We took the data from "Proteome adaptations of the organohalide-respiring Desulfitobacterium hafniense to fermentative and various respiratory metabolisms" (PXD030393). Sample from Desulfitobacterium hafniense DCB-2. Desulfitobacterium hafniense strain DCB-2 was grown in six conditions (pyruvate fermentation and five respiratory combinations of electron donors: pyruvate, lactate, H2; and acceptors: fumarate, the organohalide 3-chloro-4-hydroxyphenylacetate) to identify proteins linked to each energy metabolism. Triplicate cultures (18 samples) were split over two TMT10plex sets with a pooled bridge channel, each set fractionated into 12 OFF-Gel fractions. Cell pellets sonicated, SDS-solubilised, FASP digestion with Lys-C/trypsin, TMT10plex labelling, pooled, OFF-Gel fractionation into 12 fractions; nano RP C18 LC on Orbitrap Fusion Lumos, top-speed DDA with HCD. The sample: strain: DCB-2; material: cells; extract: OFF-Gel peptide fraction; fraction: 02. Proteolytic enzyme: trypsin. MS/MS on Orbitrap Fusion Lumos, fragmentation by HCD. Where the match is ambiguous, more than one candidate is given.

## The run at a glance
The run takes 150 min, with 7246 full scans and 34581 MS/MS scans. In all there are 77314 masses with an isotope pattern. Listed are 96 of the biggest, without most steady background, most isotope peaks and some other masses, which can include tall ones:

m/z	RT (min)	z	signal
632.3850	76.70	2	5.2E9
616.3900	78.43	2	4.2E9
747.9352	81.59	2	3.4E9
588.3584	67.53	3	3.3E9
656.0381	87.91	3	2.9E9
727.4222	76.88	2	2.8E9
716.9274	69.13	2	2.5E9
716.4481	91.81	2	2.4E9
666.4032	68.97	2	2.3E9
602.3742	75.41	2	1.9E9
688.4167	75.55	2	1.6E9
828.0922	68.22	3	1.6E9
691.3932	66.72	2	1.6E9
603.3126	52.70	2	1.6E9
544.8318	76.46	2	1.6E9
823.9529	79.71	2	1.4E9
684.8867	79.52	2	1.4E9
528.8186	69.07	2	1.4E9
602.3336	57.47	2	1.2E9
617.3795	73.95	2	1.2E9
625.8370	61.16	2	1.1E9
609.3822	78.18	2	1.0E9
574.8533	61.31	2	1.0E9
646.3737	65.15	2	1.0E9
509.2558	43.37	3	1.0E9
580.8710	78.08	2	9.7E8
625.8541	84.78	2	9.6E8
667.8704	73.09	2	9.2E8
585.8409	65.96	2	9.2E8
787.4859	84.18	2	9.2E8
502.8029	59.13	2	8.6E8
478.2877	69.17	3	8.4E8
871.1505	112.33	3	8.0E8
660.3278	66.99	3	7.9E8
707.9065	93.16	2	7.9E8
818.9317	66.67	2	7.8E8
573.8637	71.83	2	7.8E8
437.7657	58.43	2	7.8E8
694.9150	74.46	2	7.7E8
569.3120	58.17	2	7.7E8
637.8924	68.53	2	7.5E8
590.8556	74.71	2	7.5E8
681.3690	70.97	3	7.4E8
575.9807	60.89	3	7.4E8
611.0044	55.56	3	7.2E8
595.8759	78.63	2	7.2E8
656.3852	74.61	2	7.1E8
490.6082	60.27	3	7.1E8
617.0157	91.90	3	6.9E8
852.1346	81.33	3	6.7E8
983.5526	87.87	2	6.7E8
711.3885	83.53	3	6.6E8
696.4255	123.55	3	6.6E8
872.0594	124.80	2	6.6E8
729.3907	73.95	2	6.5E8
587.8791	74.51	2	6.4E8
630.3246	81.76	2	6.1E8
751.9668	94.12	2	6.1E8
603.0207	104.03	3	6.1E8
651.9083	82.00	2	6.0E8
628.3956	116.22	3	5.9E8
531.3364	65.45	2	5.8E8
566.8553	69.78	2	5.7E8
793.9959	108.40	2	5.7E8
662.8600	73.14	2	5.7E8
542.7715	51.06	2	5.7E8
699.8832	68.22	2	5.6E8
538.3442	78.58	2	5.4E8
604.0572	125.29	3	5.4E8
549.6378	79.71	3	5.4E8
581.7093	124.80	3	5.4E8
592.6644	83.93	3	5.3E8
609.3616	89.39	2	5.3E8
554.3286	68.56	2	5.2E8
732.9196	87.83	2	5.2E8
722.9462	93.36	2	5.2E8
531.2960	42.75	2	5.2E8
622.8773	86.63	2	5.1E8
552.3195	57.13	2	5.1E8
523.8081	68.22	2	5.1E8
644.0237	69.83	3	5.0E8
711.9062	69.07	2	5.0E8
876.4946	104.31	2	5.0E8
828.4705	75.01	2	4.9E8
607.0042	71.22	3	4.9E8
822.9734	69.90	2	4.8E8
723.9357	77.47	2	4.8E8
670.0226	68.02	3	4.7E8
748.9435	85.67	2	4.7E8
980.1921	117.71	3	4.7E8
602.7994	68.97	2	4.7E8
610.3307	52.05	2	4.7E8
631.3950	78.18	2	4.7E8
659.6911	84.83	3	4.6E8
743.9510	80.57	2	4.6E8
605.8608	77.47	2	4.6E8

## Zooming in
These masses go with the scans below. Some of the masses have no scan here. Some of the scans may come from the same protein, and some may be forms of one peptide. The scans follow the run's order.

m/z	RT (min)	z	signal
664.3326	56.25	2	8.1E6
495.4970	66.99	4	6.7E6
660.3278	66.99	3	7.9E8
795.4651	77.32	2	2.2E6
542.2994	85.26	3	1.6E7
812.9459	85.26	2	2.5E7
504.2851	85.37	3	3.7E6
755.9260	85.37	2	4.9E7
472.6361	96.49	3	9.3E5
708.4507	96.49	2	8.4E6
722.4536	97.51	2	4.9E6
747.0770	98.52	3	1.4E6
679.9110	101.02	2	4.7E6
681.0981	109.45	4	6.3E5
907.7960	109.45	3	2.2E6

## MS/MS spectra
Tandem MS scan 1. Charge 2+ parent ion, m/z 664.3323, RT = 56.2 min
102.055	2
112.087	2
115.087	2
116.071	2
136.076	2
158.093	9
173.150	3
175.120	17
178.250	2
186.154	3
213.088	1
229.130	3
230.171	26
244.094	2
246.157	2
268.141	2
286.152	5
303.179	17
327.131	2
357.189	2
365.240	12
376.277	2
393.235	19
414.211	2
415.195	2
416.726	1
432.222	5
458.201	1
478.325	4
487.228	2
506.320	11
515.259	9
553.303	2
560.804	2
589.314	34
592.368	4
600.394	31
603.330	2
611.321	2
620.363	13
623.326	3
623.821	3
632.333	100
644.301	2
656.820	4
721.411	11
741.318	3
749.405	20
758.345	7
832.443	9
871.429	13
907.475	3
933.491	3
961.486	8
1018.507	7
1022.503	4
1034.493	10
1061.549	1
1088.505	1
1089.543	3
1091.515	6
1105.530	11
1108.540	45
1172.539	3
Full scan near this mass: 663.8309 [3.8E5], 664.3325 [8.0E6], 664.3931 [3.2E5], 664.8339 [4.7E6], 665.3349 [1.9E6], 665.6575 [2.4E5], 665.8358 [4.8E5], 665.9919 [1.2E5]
Best match: (tmt)-YINEM(ox)EGAR
Reliability: almost certain
Competing matches: none in contention
Fragment ions:
102.055	2	imm E
112.087	2	imm R-17
115.087	2	n/a
116.071	2	n/a
136.076	2	imm Y
158.093	9	y1-17
173.150	3	n/a
175.120	17	y1
178.250	2	n/a
186.154	3	n/a
213.088	1	n/a
229.130	3	y2-17
230.171	26	intact tag
244.094	2	n/a
246.157	2	y2
268.141	2	n/a
286.152	5	y3-17
303.179	17	y3
327.131	2	n/a
357.189	2	n/a
365.240	12	a1
376.277	2	n/a
393.235	19	b1
414.211	2	y4-18
415.195	2	y4-17
416.726	1	n/a
432.222	5	y4
458.201	1	n/a
478.325	4	a2
487.228	2	n/a
506.320	11	b2
515.259	9	y5-64
553.303	2	n/a
560.804	2	n/a
589.314	34	n/a
592.368	4	a3
600.394	31	n/a
603.330	2	n/a
611.321	2	n/a
620.363	13	b3
623.326	3	n/a
623.821	3	n/a
632.333	100	precursor-64^2
644.301	2	y6-64
656.820	4	n/a
721.411	11	a4
741.318	3	n/a
749.405	20	b4
758.345	7	y7-64
832.443	9	b5-64
871.429	13	y8-64
907.475	3	n/a
933.491	3	n/a
961.486	8	b6-64
1018.507	7	b7-64
1022.503	4	n/a
1034.493	10	n/a
1061.549	1	n/a
1088.505	1	n/a
1089.543	3	b8-64
1091.515	6	n/a
1105.530	11	n/a
1108.540	45	n/a
1172.539	3	n/a

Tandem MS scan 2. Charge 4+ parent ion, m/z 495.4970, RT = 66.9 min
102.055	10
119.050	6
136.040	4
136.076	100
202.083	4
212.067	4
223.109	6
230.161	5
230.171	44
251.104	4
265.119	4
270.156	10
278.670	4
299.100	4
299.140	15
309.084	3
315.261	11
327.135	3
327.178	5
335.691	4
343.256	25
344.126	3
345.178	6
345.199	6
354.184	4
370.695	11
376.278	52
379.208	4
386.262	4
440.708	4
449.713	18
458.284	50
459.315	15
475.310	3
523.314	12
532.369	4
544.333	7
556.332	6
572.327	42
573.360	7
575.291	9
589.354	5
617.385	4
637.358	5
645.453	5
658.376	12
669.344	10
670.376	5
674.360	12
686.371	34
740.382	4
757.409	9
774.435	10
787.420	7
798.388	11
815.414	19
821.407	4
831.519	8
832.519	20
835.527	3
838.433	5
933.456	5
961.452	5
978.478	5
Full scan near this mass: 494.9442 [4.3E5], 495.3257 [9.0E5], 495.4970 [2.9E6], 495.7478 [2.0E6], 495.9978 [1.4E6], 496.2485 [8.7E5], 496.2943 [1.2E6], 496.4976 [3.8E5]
Best match: (tmt)-IDNNEYYSNNM(ox)K(tmt)
Reliability: almost certain
Competing matches: none in contention
Fragment ions:
102.055	10	imm E
119.050	6	n/a
136.040	4	n/a
136.076	100	imm Y
202.083	4	int SN
212.067	4	n/a
223.109	6	int YS-28
230.161	5	n/a
230.171	44	intact tag
251.104	4	int YS
265.119	4	n/a
270.156	10	n/a
278.670	4	n/a
299.100	4	n/a
299.140	15	int YY-28
309.084	3	n/a
315.261	11	a1
327.135	3	int YY
327.178	5	n/a
335.691	4	n/a
343.256	25	b1
344.126	3	n/a
345.178	6	n/a
345.199	6	n/a
354.184	4	n/a
370.695	11	n/a
376.278	52	y1
379.208	4	n/a
386.262	4	n/a
440.708	4	n/a
449.713	18	n/a
458.284	50	b2
459.315	15	y2-64
475.310	3	n/a
523.314	12	y2
532.369	4	n/a
544.333	7	a3
556.332	6	n/a
572.327	42	b3
573.360	7	y3-64
575.291	9	n/a
589.354	5	n/a
617.385	4	n/a
637.358	5	y3
645.453	5	n/a
658.376	12	a4
669.344	10	b4-17
670.376	5	n/a
674.360	12	n/a
686.371	34	b4
740.382	4	n/a
757.409	9	n/a
774.435	10	y5-64
787.420	7	a5
798.388	11	b5-17
815.414	19	b5
821.407	4	y5-17
831.519	8	n/a
832.519	20	n/a
835.527	3	n/a
838.433	5	y5
933.456	5	n/a
961.452	5	b6-17
978.478	5	b6

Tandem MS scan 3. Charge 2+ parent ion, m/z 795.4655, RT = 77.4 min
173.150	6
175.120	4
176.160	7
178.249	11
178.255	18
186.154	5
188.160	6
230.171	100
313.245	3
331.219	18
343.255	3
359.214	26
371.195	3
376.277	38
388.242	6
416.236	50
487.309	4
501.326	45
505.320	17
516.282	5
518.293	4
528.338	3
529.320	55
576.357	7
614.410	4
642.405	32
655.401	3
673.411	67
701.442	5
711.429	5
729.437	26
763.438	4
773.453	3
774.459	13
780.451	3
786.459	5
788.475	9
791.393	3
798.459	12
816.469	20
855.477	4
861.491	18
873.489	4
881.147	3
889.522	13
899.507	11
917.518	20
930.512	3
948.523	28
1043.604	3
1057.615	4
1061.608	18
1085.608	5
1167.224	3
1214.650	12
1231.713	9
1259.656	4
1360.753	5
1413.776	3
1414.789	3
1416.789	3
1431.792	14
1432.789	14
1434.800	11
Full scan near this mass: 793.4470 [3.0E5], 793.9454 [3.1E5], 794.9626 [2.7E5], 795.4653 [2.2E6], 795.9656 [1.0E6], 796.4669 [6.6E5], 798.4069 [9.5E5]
Best match: (tmt)-EGILSSTPAEK(tmt)
Reliability: almost certain
Competing matches: none in contention
Fragment ions:
173.150	6	n/a
175.120	4	n/a
176.160	7	n/a
178.249	11	n/a
178.255	18	n/a
186.154	5	n/a
188.160	6	n/a
230.171	100	intact tag
313.245	3	n/a
331.219	18	a1
343.255	3	n/a
359.214	26	b1
371.195	3	n/a
376.277	38	y1
388.242	6	a2
416.236	50	b2
487.309	4	y2-18
501.326	45	a3
505.320	17	y2
516.282	5	n/a
518.293	4	n/a
528.338	3	n/a
529.320	55	b3
576.357	7	y3
614.410	4	a4
642.405	32	b4
655.401	3	y4-18
673.411	67	y4
701.442	5	a5
711.429	5	b5-18
729.437	26	b5
763.438	4	n/a
773.453	3	n/a
774.459	13	y5
780.451	3	n/a
786.459	5	precursor-18^2
788.475	9	a6
791.393	3	n/a
798.459	12	b6-18
816.469	20	b6
855.477	4	n/a
861.491	18	y6
873.489	4	n/a
881.147	3	n/a
889.522	13	a7
899.507	11	b7-18
917.518	20	b7
930.512	3	y7-18
948.523	28	y7
1043.604	3	y8-18
1057.615	4	a9
1061.608	18	y8
1085.608	5	b9
1167.224	3	n/a
1214.650	12	b10
1231.713	9	y10
1259.656	4	n/a
1360.753	5	n/a
1413.776	3	n/a
1414.789	3	n/a
1416.789	3	n/a
1431.792	14	n/a
1432.789	14	n/a
1434.800	11	n/a

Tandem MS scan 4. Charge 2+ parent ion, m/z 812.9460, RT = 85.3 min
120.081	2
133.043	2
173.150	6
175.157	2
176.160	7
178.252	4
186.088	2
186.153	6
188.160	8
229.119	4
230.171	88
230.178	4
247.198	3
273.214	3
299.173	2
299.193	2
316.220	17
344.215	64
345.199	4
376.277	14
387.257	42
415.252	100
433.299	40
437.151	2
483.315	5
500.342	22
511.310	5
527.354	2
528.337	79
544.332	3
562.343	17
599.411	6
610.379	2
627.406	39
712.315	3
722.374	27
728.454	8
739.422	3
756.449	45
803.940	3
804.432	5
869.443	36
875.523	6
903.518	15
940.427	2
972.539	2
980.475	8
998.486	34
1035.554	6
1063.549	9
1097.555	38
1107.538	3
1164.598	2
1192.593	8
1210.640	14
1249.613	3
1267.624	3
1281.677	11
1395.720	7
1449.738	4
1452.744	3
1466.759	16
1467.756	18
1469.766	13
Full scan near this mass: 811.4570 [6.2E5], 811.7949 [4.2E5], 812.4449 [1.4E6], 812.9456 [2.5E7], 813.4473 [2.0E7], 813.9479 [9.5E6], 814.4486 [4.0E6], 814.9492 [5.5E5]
Best match: (tmt)-NAIVEFC(cam)EGK(tmt)
Reliability: almost certain
Competing matches: none in contention
Fragment ions:
120.081	2	imm F
133.043	2	imm C(cam)
173.150	6	n/a
175.157	2	n/a
176.160	7	n/a
178.252	4	n/a
186.088	2	n/a
186.153	6	n/a
188.160	8	n/a
229.119	4	int VE
230.171	88	intact tag
230.178	4	n/a
247.198	3	n/a
273.214	3	n/a
299.173	2	n/a
299.193	2	n/a
316.220	17	a1
344.215	64	b1
345.199	4	n/a
376.277	14	y1
387.257	42	a2
415.252	100	b2
433.299	40	y2
437.151	2	int EFC(cam)
483.315	5	n/a
500.342	22	a3
511.310	5	b3-17
527.354	2	n/a
528.337	79	b3
544.332	3	y3-18
562.343	17	y3
599.411	6	a4
610.379	2	b4-17
627.406	39	b4
712.315	3	n/a
722.374	27	y4
728.454	8	a5
739.422	3	b5-17
756.449	45	b5
803.940	3	precursor-18^2
804.432	5	precursor-17^2
869.443	36	y5
875.523	6	a6
903.518	15	b6
940.427	2	n/a
972.539	2	n/a
980.475	8	y6-18
998.486	34	y6
1035.554	6	a7
1063.549	9	b7
1097.555	38	y7
1107.538	3	n/a
1164.598	2	a8
1192.593	8	b8
1210.640	14	y8
1249.613	3	b9
1267.624	3	n/a
1281.677	11	y9
1395.720	7	n/a
1449.738	4	n/a
1452.744	3	n/a
1466.759	16	n/a
1467.756	18	n/a
1469.766	13	n/a

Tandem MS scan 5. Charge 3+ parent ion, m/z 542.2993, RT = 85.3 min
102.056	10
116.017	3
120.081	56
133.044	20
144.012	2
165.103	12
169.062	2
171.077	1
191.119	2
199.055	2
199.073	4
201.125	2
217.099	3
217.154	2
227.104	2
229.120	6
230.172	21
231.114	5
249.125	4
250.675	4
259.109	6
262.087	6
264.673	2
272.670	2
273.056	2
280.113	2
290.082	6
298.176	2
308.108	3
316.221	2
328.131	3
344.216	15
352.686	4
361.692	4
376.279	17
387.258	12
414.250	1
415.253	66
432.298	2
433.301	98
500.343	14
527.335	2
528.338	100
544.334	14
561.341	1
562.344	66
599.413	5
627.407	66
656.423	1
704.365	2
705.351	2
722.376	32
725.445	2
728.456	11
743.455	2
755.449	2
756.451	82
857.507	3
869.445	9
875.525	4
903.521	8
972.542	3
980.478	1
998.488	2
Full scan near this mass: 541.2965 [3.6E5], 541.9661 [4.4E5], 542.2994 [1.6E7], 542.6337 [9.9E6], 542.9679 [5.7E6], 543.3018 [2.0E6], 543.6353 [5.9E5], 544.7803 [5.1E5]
Same neutral mass as scan 4, at another charge and at about the same time. The peaks in common include that scan's b5, b6, y1, y2, y3, y4, y5 and y6.
Best match: (tmt)-NAIVEFC(cam)EGK(tmt)
Reliability: almost certain
Competing matches: none in contention
Fragment ions:
102.056	10	imm E
116.017	3	n/a
120.081	56	imm F
133.044	20	imm C(cam)
144.012	2	n/a
165.103	12	n/a
169.062	2	n/a
171.077	1	n/a
191.119	2	n/a
199.055	2	n/a
199.073	4	n/a
201.125	2	int VE-28
217.099	3	n/a
217.154	2	y2^2
227.104	2	n/a
229.120	6	int VE
230.172	21	intact tag
231.114	5	n/a
249.125	4	n/a
250.675	4	n/a
259.109	6	n/a
262.087	6	int C(cam)E-28
264.673	2	n/a
272.670	2	y3-18^2
273.056	2	n/a
280.113	2	int FC(cam)-28
290.082	6	int C(cam)E
298.176	2	n/a
308.108	3	int FC(cam)
316.221	2	a1
328.131	3	n/a
344.216	15	b1
352.686	4	y4-18^2
361.692	4	y4^2
376.279	17	y1
387.258	12	a2
414.250	1	n/a
415.253	66	b2
432.298	2	n/a
433.301	98	y2
500.343	14	a3
527.335	2	n/a
528.338	100	b3
544.334	14	y3-18
561.341	1	n/a
562.344	66	y3
599.413	5	a4
627.407	66	b4
656.423	1	n/a
704.365	2	y4-18
705.351	2	y4-17
722.376	32	y4
725.445	2	n/a
728.456	11	a5
743.455	2	n/a
755.449	2	n/a
756.451	82	b5
857.507	3	n/a
869.445	9	y5
875.525	4	a6
903.521	8	b6
972.542	3	n/a
980.478	1	y6-18
998.488	2	y6

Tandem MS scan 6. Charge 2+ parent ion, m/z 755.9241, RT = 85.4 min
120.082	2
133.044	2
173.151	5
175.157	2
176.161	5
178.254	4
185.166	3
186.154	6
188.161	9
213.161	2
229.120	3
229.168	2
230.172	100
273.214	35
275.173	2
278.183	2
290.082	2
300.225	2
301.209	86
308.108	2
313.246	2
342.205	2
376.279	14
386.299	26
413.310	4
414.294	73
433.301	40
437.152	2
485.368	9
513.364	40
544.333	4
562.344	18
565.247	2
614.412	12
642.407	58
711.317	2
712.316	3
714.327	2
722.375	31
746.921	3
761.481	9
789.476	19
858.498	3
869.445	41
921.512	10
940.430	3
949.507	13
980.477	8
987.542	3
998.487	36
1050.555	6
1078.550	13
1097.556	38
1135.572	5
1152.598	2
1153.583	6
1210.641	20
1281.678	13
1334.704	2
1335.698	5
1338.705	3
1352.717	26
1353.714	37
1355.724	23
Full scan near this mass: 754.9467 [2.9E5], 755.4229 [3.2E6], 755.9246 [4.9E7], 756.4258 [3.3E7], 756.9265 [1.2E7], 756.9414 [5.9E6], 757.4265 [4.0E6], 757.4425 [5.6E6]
Compared with scan 5, the neutral mass is about 114.04 Da lighter. Recurring here: scan 5's y1, y2, y3, y4, y5 and y6. Shifted by that mass: scan 5's b2 to 301.209 (b1 here), b3 to 414.294 (b2 here), b4 to 513.364 (b3 here), b5 to 642.407 (b4 here), b6 to 789.476 (b5 here).
Best match: (tmt)-AIVEFC(cam)EGK(tmt)
Reliability: almost certain
Competing matches: none in contention
Fragment ions:
120.082	2	imm F
133.044	2	imm C(cam)
173.151	5	n/a
175.157	2	n/a
176.161	5	n/a
178.254	4	n/a
185.166	3	int IV-28
186.154	6	n/a
188.161	9	n/a
213.161	2	int IV
229.120	3	int VE
229.168	2	n/a
230.172	100	intact tag
273.214	35	a1
275.173	2	n/a
278.183	2	n/a
290.082	2	int C(cam)E
300.225	2	n/a
301.209	86	b1
308.108	2	int FC(cam)
313.246	2	n/a
342.205	2	int IVE
376.279	14	y1
386.299	26	a2
413.310	4	n/a
414.294	73	b2
433.301	40	y2
437.152	2	int EFC(cam)
485.368	9	a3
513.364	40	b3
544.333	4	y3-18
562.344	18	y3
565.247	2	n/a
614.412	12	a4
642.407	58	b4
711.317	2	n/a
712.316	3	n/a
714.327	2	n/a
722.375	31	y4
746.921	3	precursor-18^2
761.481	9	a5
789.476	19	b5
858.498	3	n/a
869.445	41	y5
921.512	10	a6
940.430	3	n/a
949.507	13	b6
980.477	8	y6-18
987.542	3	n/a
998.487	36	y6
1050.555	6	a7
1078.550	13	b7
1097.556	38	y7
1135.572	5	b8
1152.598	2	n/a
1153.583	6	n/a
1210.641	20	y8
1281.678	13	n/a
1334.704	2	n/a
1335.698	5	n/a
1338.705	3	n/a
1352.717	26	n/a
1353.714	37	n/a
1355.724	23	n/a

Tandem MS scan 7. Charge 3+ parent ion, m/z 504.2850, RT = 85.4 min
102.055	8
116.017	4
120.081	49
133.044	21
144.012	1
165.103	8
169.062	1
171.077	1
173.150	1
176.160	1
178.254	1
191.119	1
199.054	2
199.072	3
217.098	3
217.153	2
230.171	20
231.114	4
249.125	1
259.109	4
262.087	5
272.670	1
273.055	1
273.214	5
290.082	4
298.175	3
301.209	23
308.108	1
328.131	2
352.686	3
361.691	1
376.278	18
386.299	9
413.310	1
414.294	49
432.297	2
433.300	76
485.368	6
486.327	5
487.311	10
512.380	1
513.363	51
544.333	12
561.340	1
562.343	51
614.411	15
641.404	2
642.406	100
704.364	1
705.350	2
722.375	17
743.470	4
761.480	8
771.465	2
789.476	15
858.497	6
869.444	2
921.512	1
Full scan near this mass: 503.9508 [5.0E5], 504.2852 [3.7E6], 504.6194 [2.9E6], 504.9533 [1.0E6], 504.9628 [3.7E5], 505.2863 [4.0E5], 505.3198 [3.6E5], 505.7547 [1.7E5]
The same neutral mass as scan 6, in a different charge state and at about the same time. Shared peaks include that scan's b3, b4, b5, y1, y2, y3, y4 and y5.
Best match: (tmt)-AIVEFC(cam)EGK(tmt)
Reliability: almost certain
Competing matches: none in contention
Fragment ions:
102.055	8	imm E
116.017	4	n/a
120.081	49	imm F
133.044	21	imm C(cam)
144.012	1	n/a
165.103	8	n/a
169.062	1	n/a
171.077	1	n/a
173.150	1	n/a
176.160	1	n/a
178.254	1	n/a
191.119	1	n/a
199.054	2	n/a
199.072	3	n/a
217.098	3	n/a
217.153	2	y2^2
230.171	20	intact tag
231.114	4	n/a
249.125	1	n/a
259.109	4	n/a
262.087	5	int C(cam)E-28
272.670	1	y3-18^2
273.055	1	n/a
273.214	5	a1
290.082	4	int C(cam)E
298.175	3	n/a
301.209	23	b1
308.108	1	int FC(cam)
328.131	2	n/a
352.686	3	y4-18^2
361.691	1	y4^2
376.278	18	y1
386.299	9	a2
413.310	1	n/a
414.294	49	b2
432.297	2	n/a
433.300	76	y2
485.368	6	a3
486.327	5	n/a
487.311	10	n/a
512.380	1	n/a
513.363	51	b3
544.333	12	y3-18
561.340	1	n/a
562.343	51	y3
614.411	15	a4
641.404	2	n/a
642.406	100	b4
704.364	1	y4-18
705.350	2	y4-17
722.375	17	y4
743.470	4	n/a
761.480	8	a5
771.465	2	b5-18
789.476	15	b5
858.497	6	n/a
869.444	2	y5
921.512	1	n/a

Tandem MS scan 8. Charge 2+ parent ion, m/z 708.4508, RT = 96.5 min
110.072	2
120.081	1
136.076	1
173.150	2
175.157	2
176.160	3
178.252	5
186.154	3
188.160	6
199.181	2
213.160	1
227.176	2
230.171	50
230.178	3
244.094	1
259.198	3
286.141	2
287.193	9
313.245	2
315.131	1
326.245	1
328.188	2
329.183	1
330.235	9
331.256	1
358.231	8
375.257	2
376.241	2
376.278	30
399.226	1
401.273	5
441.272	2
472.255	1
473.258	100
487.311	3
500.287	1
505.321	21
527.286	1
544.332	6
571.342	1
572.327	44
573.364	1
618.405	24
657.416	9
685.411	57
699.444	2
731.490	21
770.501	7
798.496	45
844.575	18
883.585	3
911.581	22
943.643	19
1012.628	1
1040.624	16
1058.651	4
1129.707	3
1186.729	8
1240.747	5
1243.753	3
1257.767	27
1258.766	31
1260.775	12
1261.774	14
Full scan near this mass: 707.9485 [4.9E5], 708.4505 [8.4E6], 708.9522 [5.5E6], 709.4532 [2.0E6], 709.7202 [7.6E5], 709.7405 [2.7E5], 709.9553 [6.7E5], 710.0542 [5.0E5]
Best match: (tmt)-GADVLLLEK(tmt)
Reliability: about even
Competing matches: (tmt)-GADVIILEK(tmt), less likely
Fragment ions for the first candidate:
110.072	2	n/a
120.081	1	n/a
136.076	1	n/a
173.150	2	n/a
175.157	2	n/a
176.160	3	n/a
178.252	5	n/a
186.154	3	n/a
188.160	6	n/a
199.181	2	int LL-28
213.160	1	int VL
227.176	2	int LL
230.171	50	intact tag
230.178	3	n/a
244.094	1	n/a
259.198	3	a1
286.141	2	int ADV
287.193	9	b1
313.245	2	n/a
315.131	1	n/a
326.245	1	int VLL
328.188	2	int DVL
329.183	1	n/a
330.235	9	a2
331.256	1	n/a
358.231	8	b2
375.257	2	n/a
376.241	2	n/a
376.278	30	y1
399.226	1	int ADVL
401.273	5	n/a
441.272	2	int DVLL
472.255	1	n/a
473.258	100	b3
487.311	3	y2-18
500.287	1	n/a
505.321	21	y2
527.286	1	n/a
544.332	6	a4
571.342	1	n/a
572.327	44	b4
573.364	1	n/a
618.405	24	y3
657.416	9	a5
685.411	57	b5
699.444	2	precursor-18^2
731.490	21	y4
770.501	7	a6
798.496	45	b6
844.575	18	y5
883.585	3	a7
911.581	22	b7
943.643	19	y6
1012.628	1	a8
1040.624	16	b8
1058.651	4	n/a
1129.707	3	y8
1186.729	8	n/a
1240.747	5	n/a
1243.753	3	n/a
1257.767	27	n/a
1258.766	31	n/a
1260.775	12	n/a
1261.774	14	n/a

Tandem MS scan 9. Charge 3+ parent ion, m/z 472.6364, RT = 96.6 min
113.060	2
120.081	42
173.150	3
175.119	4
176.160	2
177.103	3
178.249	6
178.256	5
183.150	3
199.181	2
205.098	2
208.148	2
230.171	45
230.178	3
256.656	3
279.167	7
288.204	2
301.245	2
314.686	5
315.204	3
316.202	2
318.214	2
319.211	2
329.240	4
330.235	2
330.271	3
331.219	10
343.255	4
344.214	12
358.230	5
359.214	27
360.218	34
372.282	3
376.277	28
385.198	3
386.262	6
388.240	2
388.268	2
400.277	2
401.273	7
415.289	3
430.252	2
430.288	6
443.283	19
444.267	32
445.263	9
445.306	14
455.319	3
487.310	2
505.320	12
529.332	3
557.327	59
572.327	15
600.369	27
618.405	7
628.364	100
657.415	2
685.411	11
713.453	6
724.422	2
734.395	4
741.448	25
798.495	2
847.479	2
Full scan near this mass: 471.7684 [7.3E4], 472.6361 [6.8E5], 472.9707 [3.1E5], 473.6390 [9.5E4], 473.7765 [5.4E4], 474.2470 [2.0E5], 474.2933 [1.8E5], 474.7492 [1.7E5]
Best match: (tmt)-GADVLLLEK(tmt)
Reliability: about even
Competing matches: (tmt)-GADVIILEK(tmt), less likely
Fragment ions for the first candidate:
113.060	2	n/a
120.081	42	n/a
173.150	3	n/a
175.119	4	n/a
176.160	2	n/a
177.103	3	n/a
178.249	6	n/a
178.256	5	n/a
183.150	3	n/a
199.181	2	n/a
205.098	2	n/a
208.148	2	n/a
230.171	45	intact tag
230.178	3	n/a
256.656	3	n/a
279.167	7	n/a
288.204	2	n/a
301.245	2	n/a
314.686	5	n/a
315.204	3	n/a
316.202	2	n/a
318.214	2	n/a
319.211	2	n/a
329.240	4	n/a
330.235	2	a2
330.271	3	n/a
331.219	10	n/a
343.255	4	n/a
344.214	12	n/a
358.230	5	b2
359.214	27	n/a
360.218	34	n/a
372.282	3	n/a
376.277	28	y1
385.198	3	n/a
386.262	6	n/a
388.240	2	n/a
388.268	2	n/a
400.277	2	n/a
401.273	7	n/a
415.289	3	n/a
430.252	2	n/a
430.288	6	n/a
443.283	19	n/a
444.267	32	n/a
445.263	9	a3
445.306	14	n/a
455.319	3	n/a
487.310	2	y2-18
505.320	12	y2
529.332	3	n/a
557.327	59	n/a
572.327	15	b4
600.369	27	n/a
618.405	7	y3
628.364	100	n/a
657.415	2	a5
685.411	11	b5
713.453	6	n/a
724.422	2	n/a
734.395	4	n/a
741.448	25	n/a
798.495	2	b6
847.479	2	n/a

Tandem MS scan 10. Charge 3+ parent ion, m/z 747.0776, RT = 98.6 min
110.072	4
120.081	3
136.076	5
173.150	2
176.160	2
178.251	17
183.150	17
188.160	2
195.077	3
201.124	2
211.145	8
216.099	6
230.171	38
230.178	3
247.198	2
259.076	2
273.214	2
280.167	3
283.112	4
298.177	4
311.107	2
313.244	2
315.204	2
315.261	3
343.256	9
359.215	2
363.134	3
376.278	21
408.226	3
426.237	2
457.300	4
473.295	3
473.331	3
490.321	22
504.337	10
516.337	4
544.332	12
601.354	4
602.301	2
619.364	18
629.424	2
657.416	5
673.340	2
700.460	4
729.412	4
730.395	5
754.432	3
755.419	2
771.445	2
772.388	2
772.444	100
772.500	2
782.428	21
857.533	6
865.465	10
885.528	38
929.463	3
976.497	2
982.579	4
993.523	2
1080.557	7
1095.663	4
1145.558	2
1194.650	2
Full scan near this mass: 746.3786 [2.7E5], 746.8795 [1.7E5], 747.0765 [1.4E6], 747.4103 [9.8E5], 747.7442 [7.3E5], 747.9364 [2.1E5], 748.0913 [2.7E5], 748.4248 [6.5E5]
Best match: (tmt)-INSLDIPISQM(ox)YENK(tmt)
Reliability: almost certain
Competing matches: none in contention
Fragment ions:
110.072	4	n/a
120.081	3	n/a
136.076	5	imm Y
173.150	2	n/a
176.160	2	n/a
178.251	17	n/a
183.150	17	int IP-28
188.160	2	n/a
195.077	3	n/a
201.124	2	int SL
211.145	8	int IP
216.099	6	int SQ
230.171	38	intact tag
230.178	3	n/a
247.198	2	n/a
259.076	2	n/a
273.214	2	n/a
280.167	3	int PIS-18
283.112	4	int M(ox)Y-28
298.177	4	int PIS
311.107	2	int M(ox)Y
313.244	2	n/a
315.204	2	n/a
315.261	3	a1
343.256	9	b1
359.215	2	n/a
363.134	3	int SQM(ox)
376.278	21	y1
408.226	3	n/a
426.237	2	int PISQ
457.300	4	b2
473.295	3	y2-17
473.331	3	n/a
490.321	22	y2
504.337	10	n/a
516.337	4	a3
544.332	12	b3
601.354	4	y3-18
602.301	2	n/a
619.364	18	y3
629.424	2	a4
657.416	5	b4
673.340	2	n/a
700.460	4	n/a
729.412	4	n/a
730.395	5	n/a
754.432	3	b5-18
755.419	2	b5-17
771.445	2	n/a
772.388	2	n/a
772.444	100	b5
772.500	2	n/a
782.428	21	y4
857.533	6	a6
865.465	10	y5-64
885.528	38	b6
929.463	3	y5
976.497	2	n/a
982.579	4	b7
993.523	2	y6-64
1080.557	7	y7-64
1095.663	4	b8
1145.558	2	n/a
1194.650	2	n/a

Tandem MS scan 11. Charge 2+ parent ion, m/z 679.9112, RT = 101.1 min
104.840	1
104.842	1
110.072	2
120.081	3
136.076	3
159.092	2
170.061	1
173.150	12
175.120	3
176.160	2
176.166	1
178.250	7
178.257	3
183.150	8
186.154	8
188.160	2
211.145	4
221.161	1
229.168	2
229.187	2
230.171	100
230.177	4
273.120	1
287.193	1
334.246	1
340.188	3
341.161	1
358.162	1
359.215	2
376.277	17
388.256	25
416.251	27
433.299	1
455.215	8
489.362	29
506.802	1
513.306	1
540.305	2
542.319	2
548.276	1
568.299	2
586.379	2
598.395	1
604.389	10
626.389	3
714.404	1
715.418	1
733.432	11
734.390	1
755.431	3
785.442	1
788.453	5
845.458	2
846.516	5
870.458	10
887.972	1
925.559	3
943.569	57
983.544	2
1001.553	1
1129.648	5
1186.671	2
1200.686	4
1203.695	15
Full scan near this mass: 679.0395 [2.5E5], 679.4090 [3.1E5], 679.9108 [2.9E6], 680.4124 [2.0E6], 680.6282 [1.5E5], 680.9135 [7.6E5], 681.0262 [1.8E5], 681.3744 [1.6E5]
Best match: (tmt)-WPIEDLK(tmt)
Reliability: almost certain
Competing matches: none in contention
Fragment ions:
104.840	1	n/a
104.842	1	n/a
110.072	2	n/a
120.081	3	n/a
136.076	3	n/a
159.092	2	imm W
170.061	1	n/a
173.150	12	n/a
175.120	3	n/a
176.160	2	n/a
176.166	1	n/a
178.250	7	n/a
178.257	3	n/a
183.150	8	int PI-28
186.154	8	n/a
188.160	2	n/a
211.145	4	int PI
221.161	1	n/a
229.168	2	n/a
229.187	2	n/a
230.171	100	intact tag
230.177	4	n/a
273.120	1	n/a
287.193	1	n/a
334.246	1	n/a
340.188	3	int PIE
341.161	1	n/a
358.162	1	int IED
359.215	2	n/a
376.277	17	y1
388.256	25	a1
416.251	27	b1
433.299	1	n/a
455.215	8	int PIED
489.362	29	y2
506.802	1	n/a
513.306	1	b2
540.305	2	n/a
542.319	2	n/a
548.276	1	n/a
568.299	2	int PIEDL
586.379	2	y3-18
598.395	1	a3
604.389	10	y3
626.389	3	b3
714.404	1	n/a
715.418	1	y4-18
733.432	11	y4
734.390	1	n/a
755.431	3	b4
785.442	1	n/a
788.453	5	n/a
845.458	2	n/a
846.516	5	y5
870.458	10	b5
887.972	1	n/a
925.559	3	y6-18
943.569	57	y6
983.544	2	b6
1001.553	1	n/a
1129.648	5	n/a
1186.671	2	n/a
1200.686	4	n/a
1203.695	15	n/a

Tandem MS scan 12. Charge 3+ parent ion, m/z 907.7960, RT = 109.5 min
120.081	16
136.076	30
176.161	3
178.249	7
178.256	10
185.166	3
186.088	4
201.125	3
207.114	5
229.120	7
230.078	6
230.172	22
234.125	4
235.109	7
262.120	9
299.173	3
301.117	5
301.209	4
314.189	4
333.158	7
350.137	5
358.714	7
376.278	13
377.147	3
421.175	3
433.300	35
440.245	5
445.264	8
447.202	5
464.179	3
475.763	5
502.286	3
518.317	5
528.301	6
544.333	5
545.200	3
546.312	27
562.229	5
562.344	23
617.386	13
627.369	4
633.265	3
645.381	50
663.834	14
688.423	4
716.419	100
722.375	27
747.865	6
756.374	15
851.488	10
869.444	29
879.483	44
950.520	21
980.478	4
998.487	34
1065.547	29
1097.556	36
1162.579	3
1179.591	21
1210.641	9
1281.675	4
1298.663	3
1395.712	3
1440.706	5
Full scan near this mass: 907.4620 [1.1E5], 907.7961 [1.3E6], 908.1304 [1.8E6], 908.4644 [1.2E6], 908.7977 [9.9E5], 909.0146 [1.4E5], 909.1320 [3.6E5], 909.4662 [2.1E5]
Relative to scan 4, the neutral mass is about 1096.49 Da heavier. Recurring here: scan 4's y2, y3, y4, y5, y6, y7, y8 and y9. Shifted by that mass: scan 4's b1 to 1440.706 (b12 here).
Best match: (tmt)-AGSTVAYADNFNAIVEFC(cam)EGK(tmt)
Reliability: almost certain
Competing matches: none in contention
Fragment ions:
120.081	16	imm F
136.076	30	imm Y
176.161	3	n/a
178.249	7	n/a
178.256	10	n/a
185.166	3	n/a
186.088	4	int NA
201.125	3	int TV
207.114	5	int AY-28
229.120	7	int VE
230.078	6	int DN
230.172	22	intact tag
234.125	4	int NF-28
235.109	7	int AY
262.120	9	int NF
299.173	3	int NAI
301.117	5	int ADN
301.209	4	b1
314.189	4	n/a
333.158	7	int FNA
350.137	5	int YAD
358.714	7	n/a
376.278	13	y1
377.147	3	int DNF
421.175	3	int AYAD
433.300	35	y2
440.245	5	n/a
445.264	8	b3
447.202	5	int NFNA
464.179	3	int YADN
475.763	5	n/a
502.286	3	n/a
518.317	5	a4
528.301	6	b4-18
544.333	5	y3-18
545.200	3	n/a
546.312	27	b4
562.229	5	n/a
562.344	23	y3
617.386	13	a5
627.369	4	b5-18
633.265	3	n/a
645.381	50	b5
663.834	14	n/a
688.423	4	a6
716.419	100	b6
722.375	27	y4
747.865	6	n/a
756.374	15	n/a
851.488	10	a7
869.444	29	y5
879.483	44	b7
950.520	21	b8
980.478	4	y6-18
998.487	34	y6
1065.547	29	b9
1097.556	36	y7
1162.579	3	n/a
1179.591	21	b10
1210.641	9	y8
1281.675	4	y9
1298.663	3	n/a
1395.712	3	y10
1440.706	5	b12

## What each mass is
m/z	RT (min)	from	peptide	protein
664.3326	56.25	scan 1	(tmt)-YINEM(ox)EGAR	Fumarate reductase/succinate dehydrogenase flavoprotein domain protein (B8FUC1)
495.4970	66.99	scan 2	(tmt)-IDNNEYYSNNM(ox)K(tmt)	Uncharacterized protein (B8FRH6)
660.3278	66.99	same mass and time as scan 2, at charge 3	(tmt)-IDNNEYYSNNM(ox)K(tmt)	Uncharacterized protein (B8FRH6)
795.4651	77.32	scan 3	(tmt)-EGILSSTPAEK(tmt)	Uncharacterized protein (B8FRH6)
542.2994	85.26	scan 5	(tmt)-NAIVEFC(cam)EGK(tmt)	Uncharacterized protein (B8FRH6)
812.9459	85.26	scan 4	(tmt)-NAIVEFC(cam)EGK(tmt)	Uncharacterized protein (B8FRH6)
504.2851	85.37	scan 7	(tmt)-AIVEFC(cam)EGK(tmt)	Uncharacterized protein (B8FRH6)
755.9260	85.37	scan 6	(tmt)-AIVEFC(cam)EGK(tmt)	Uncharacterized protein (B8FRH6)
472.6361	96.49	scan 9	(tmt)-GADVLLLEK(tmt) (I or L uncertain)	Fumarate reductase/succinate dehydrogenase flavoprotein domain protein (B8FUC1)
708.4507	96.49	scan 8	(tmt)-GADVLLLEK(tmt) (I or L uncertain)	Fumarate reductase/succinate dehydrogenase flavoprotein domain protein (B8FUC1)
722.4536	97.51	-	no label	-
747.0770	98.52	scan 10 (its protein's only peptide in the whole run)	(tmt)-INSLDIPISQM(ox)YENK(tmt)	TRAP dicarboxylate transporter-DctP subunit (B8FQE9) (rests on one peptide)
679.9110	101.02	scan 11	(tmt)-WPIEDLK(tmt)	Fumarate reductase/succinate dehydrogenase flavoprotein domain protein (B8FUC1)
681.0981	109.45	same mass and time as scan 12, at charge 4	(tmt)-AGSTVAYADNFNAIVEFC(cam)EGK(tmt)	Uncharacterized protein (B8FRH6)
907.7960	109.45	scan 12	(tmt)-AGSTVAYADNFNAIVEFC(cam)EGK(tmt)	Uncharacterized protein (B8FRH6)

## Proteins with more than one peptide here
- Scans 1, 8, 9 and 11: 3 peptides of Fumarate reductase/succinate dehydrogenase flavoprotein domain protein (Dhaf_2507, B8FUC1). These scans cover residues 91-99, 380-388 and 435-441 of its 602 residues.
- Scans 2, 3, 4, 5, 6, 7 and 12: 5 peptides of Uncharacterized protein (Dhaf_3720, B8FRH6). These scans cover residues 104-115, 118-138 and 144-154 of its 183 residues.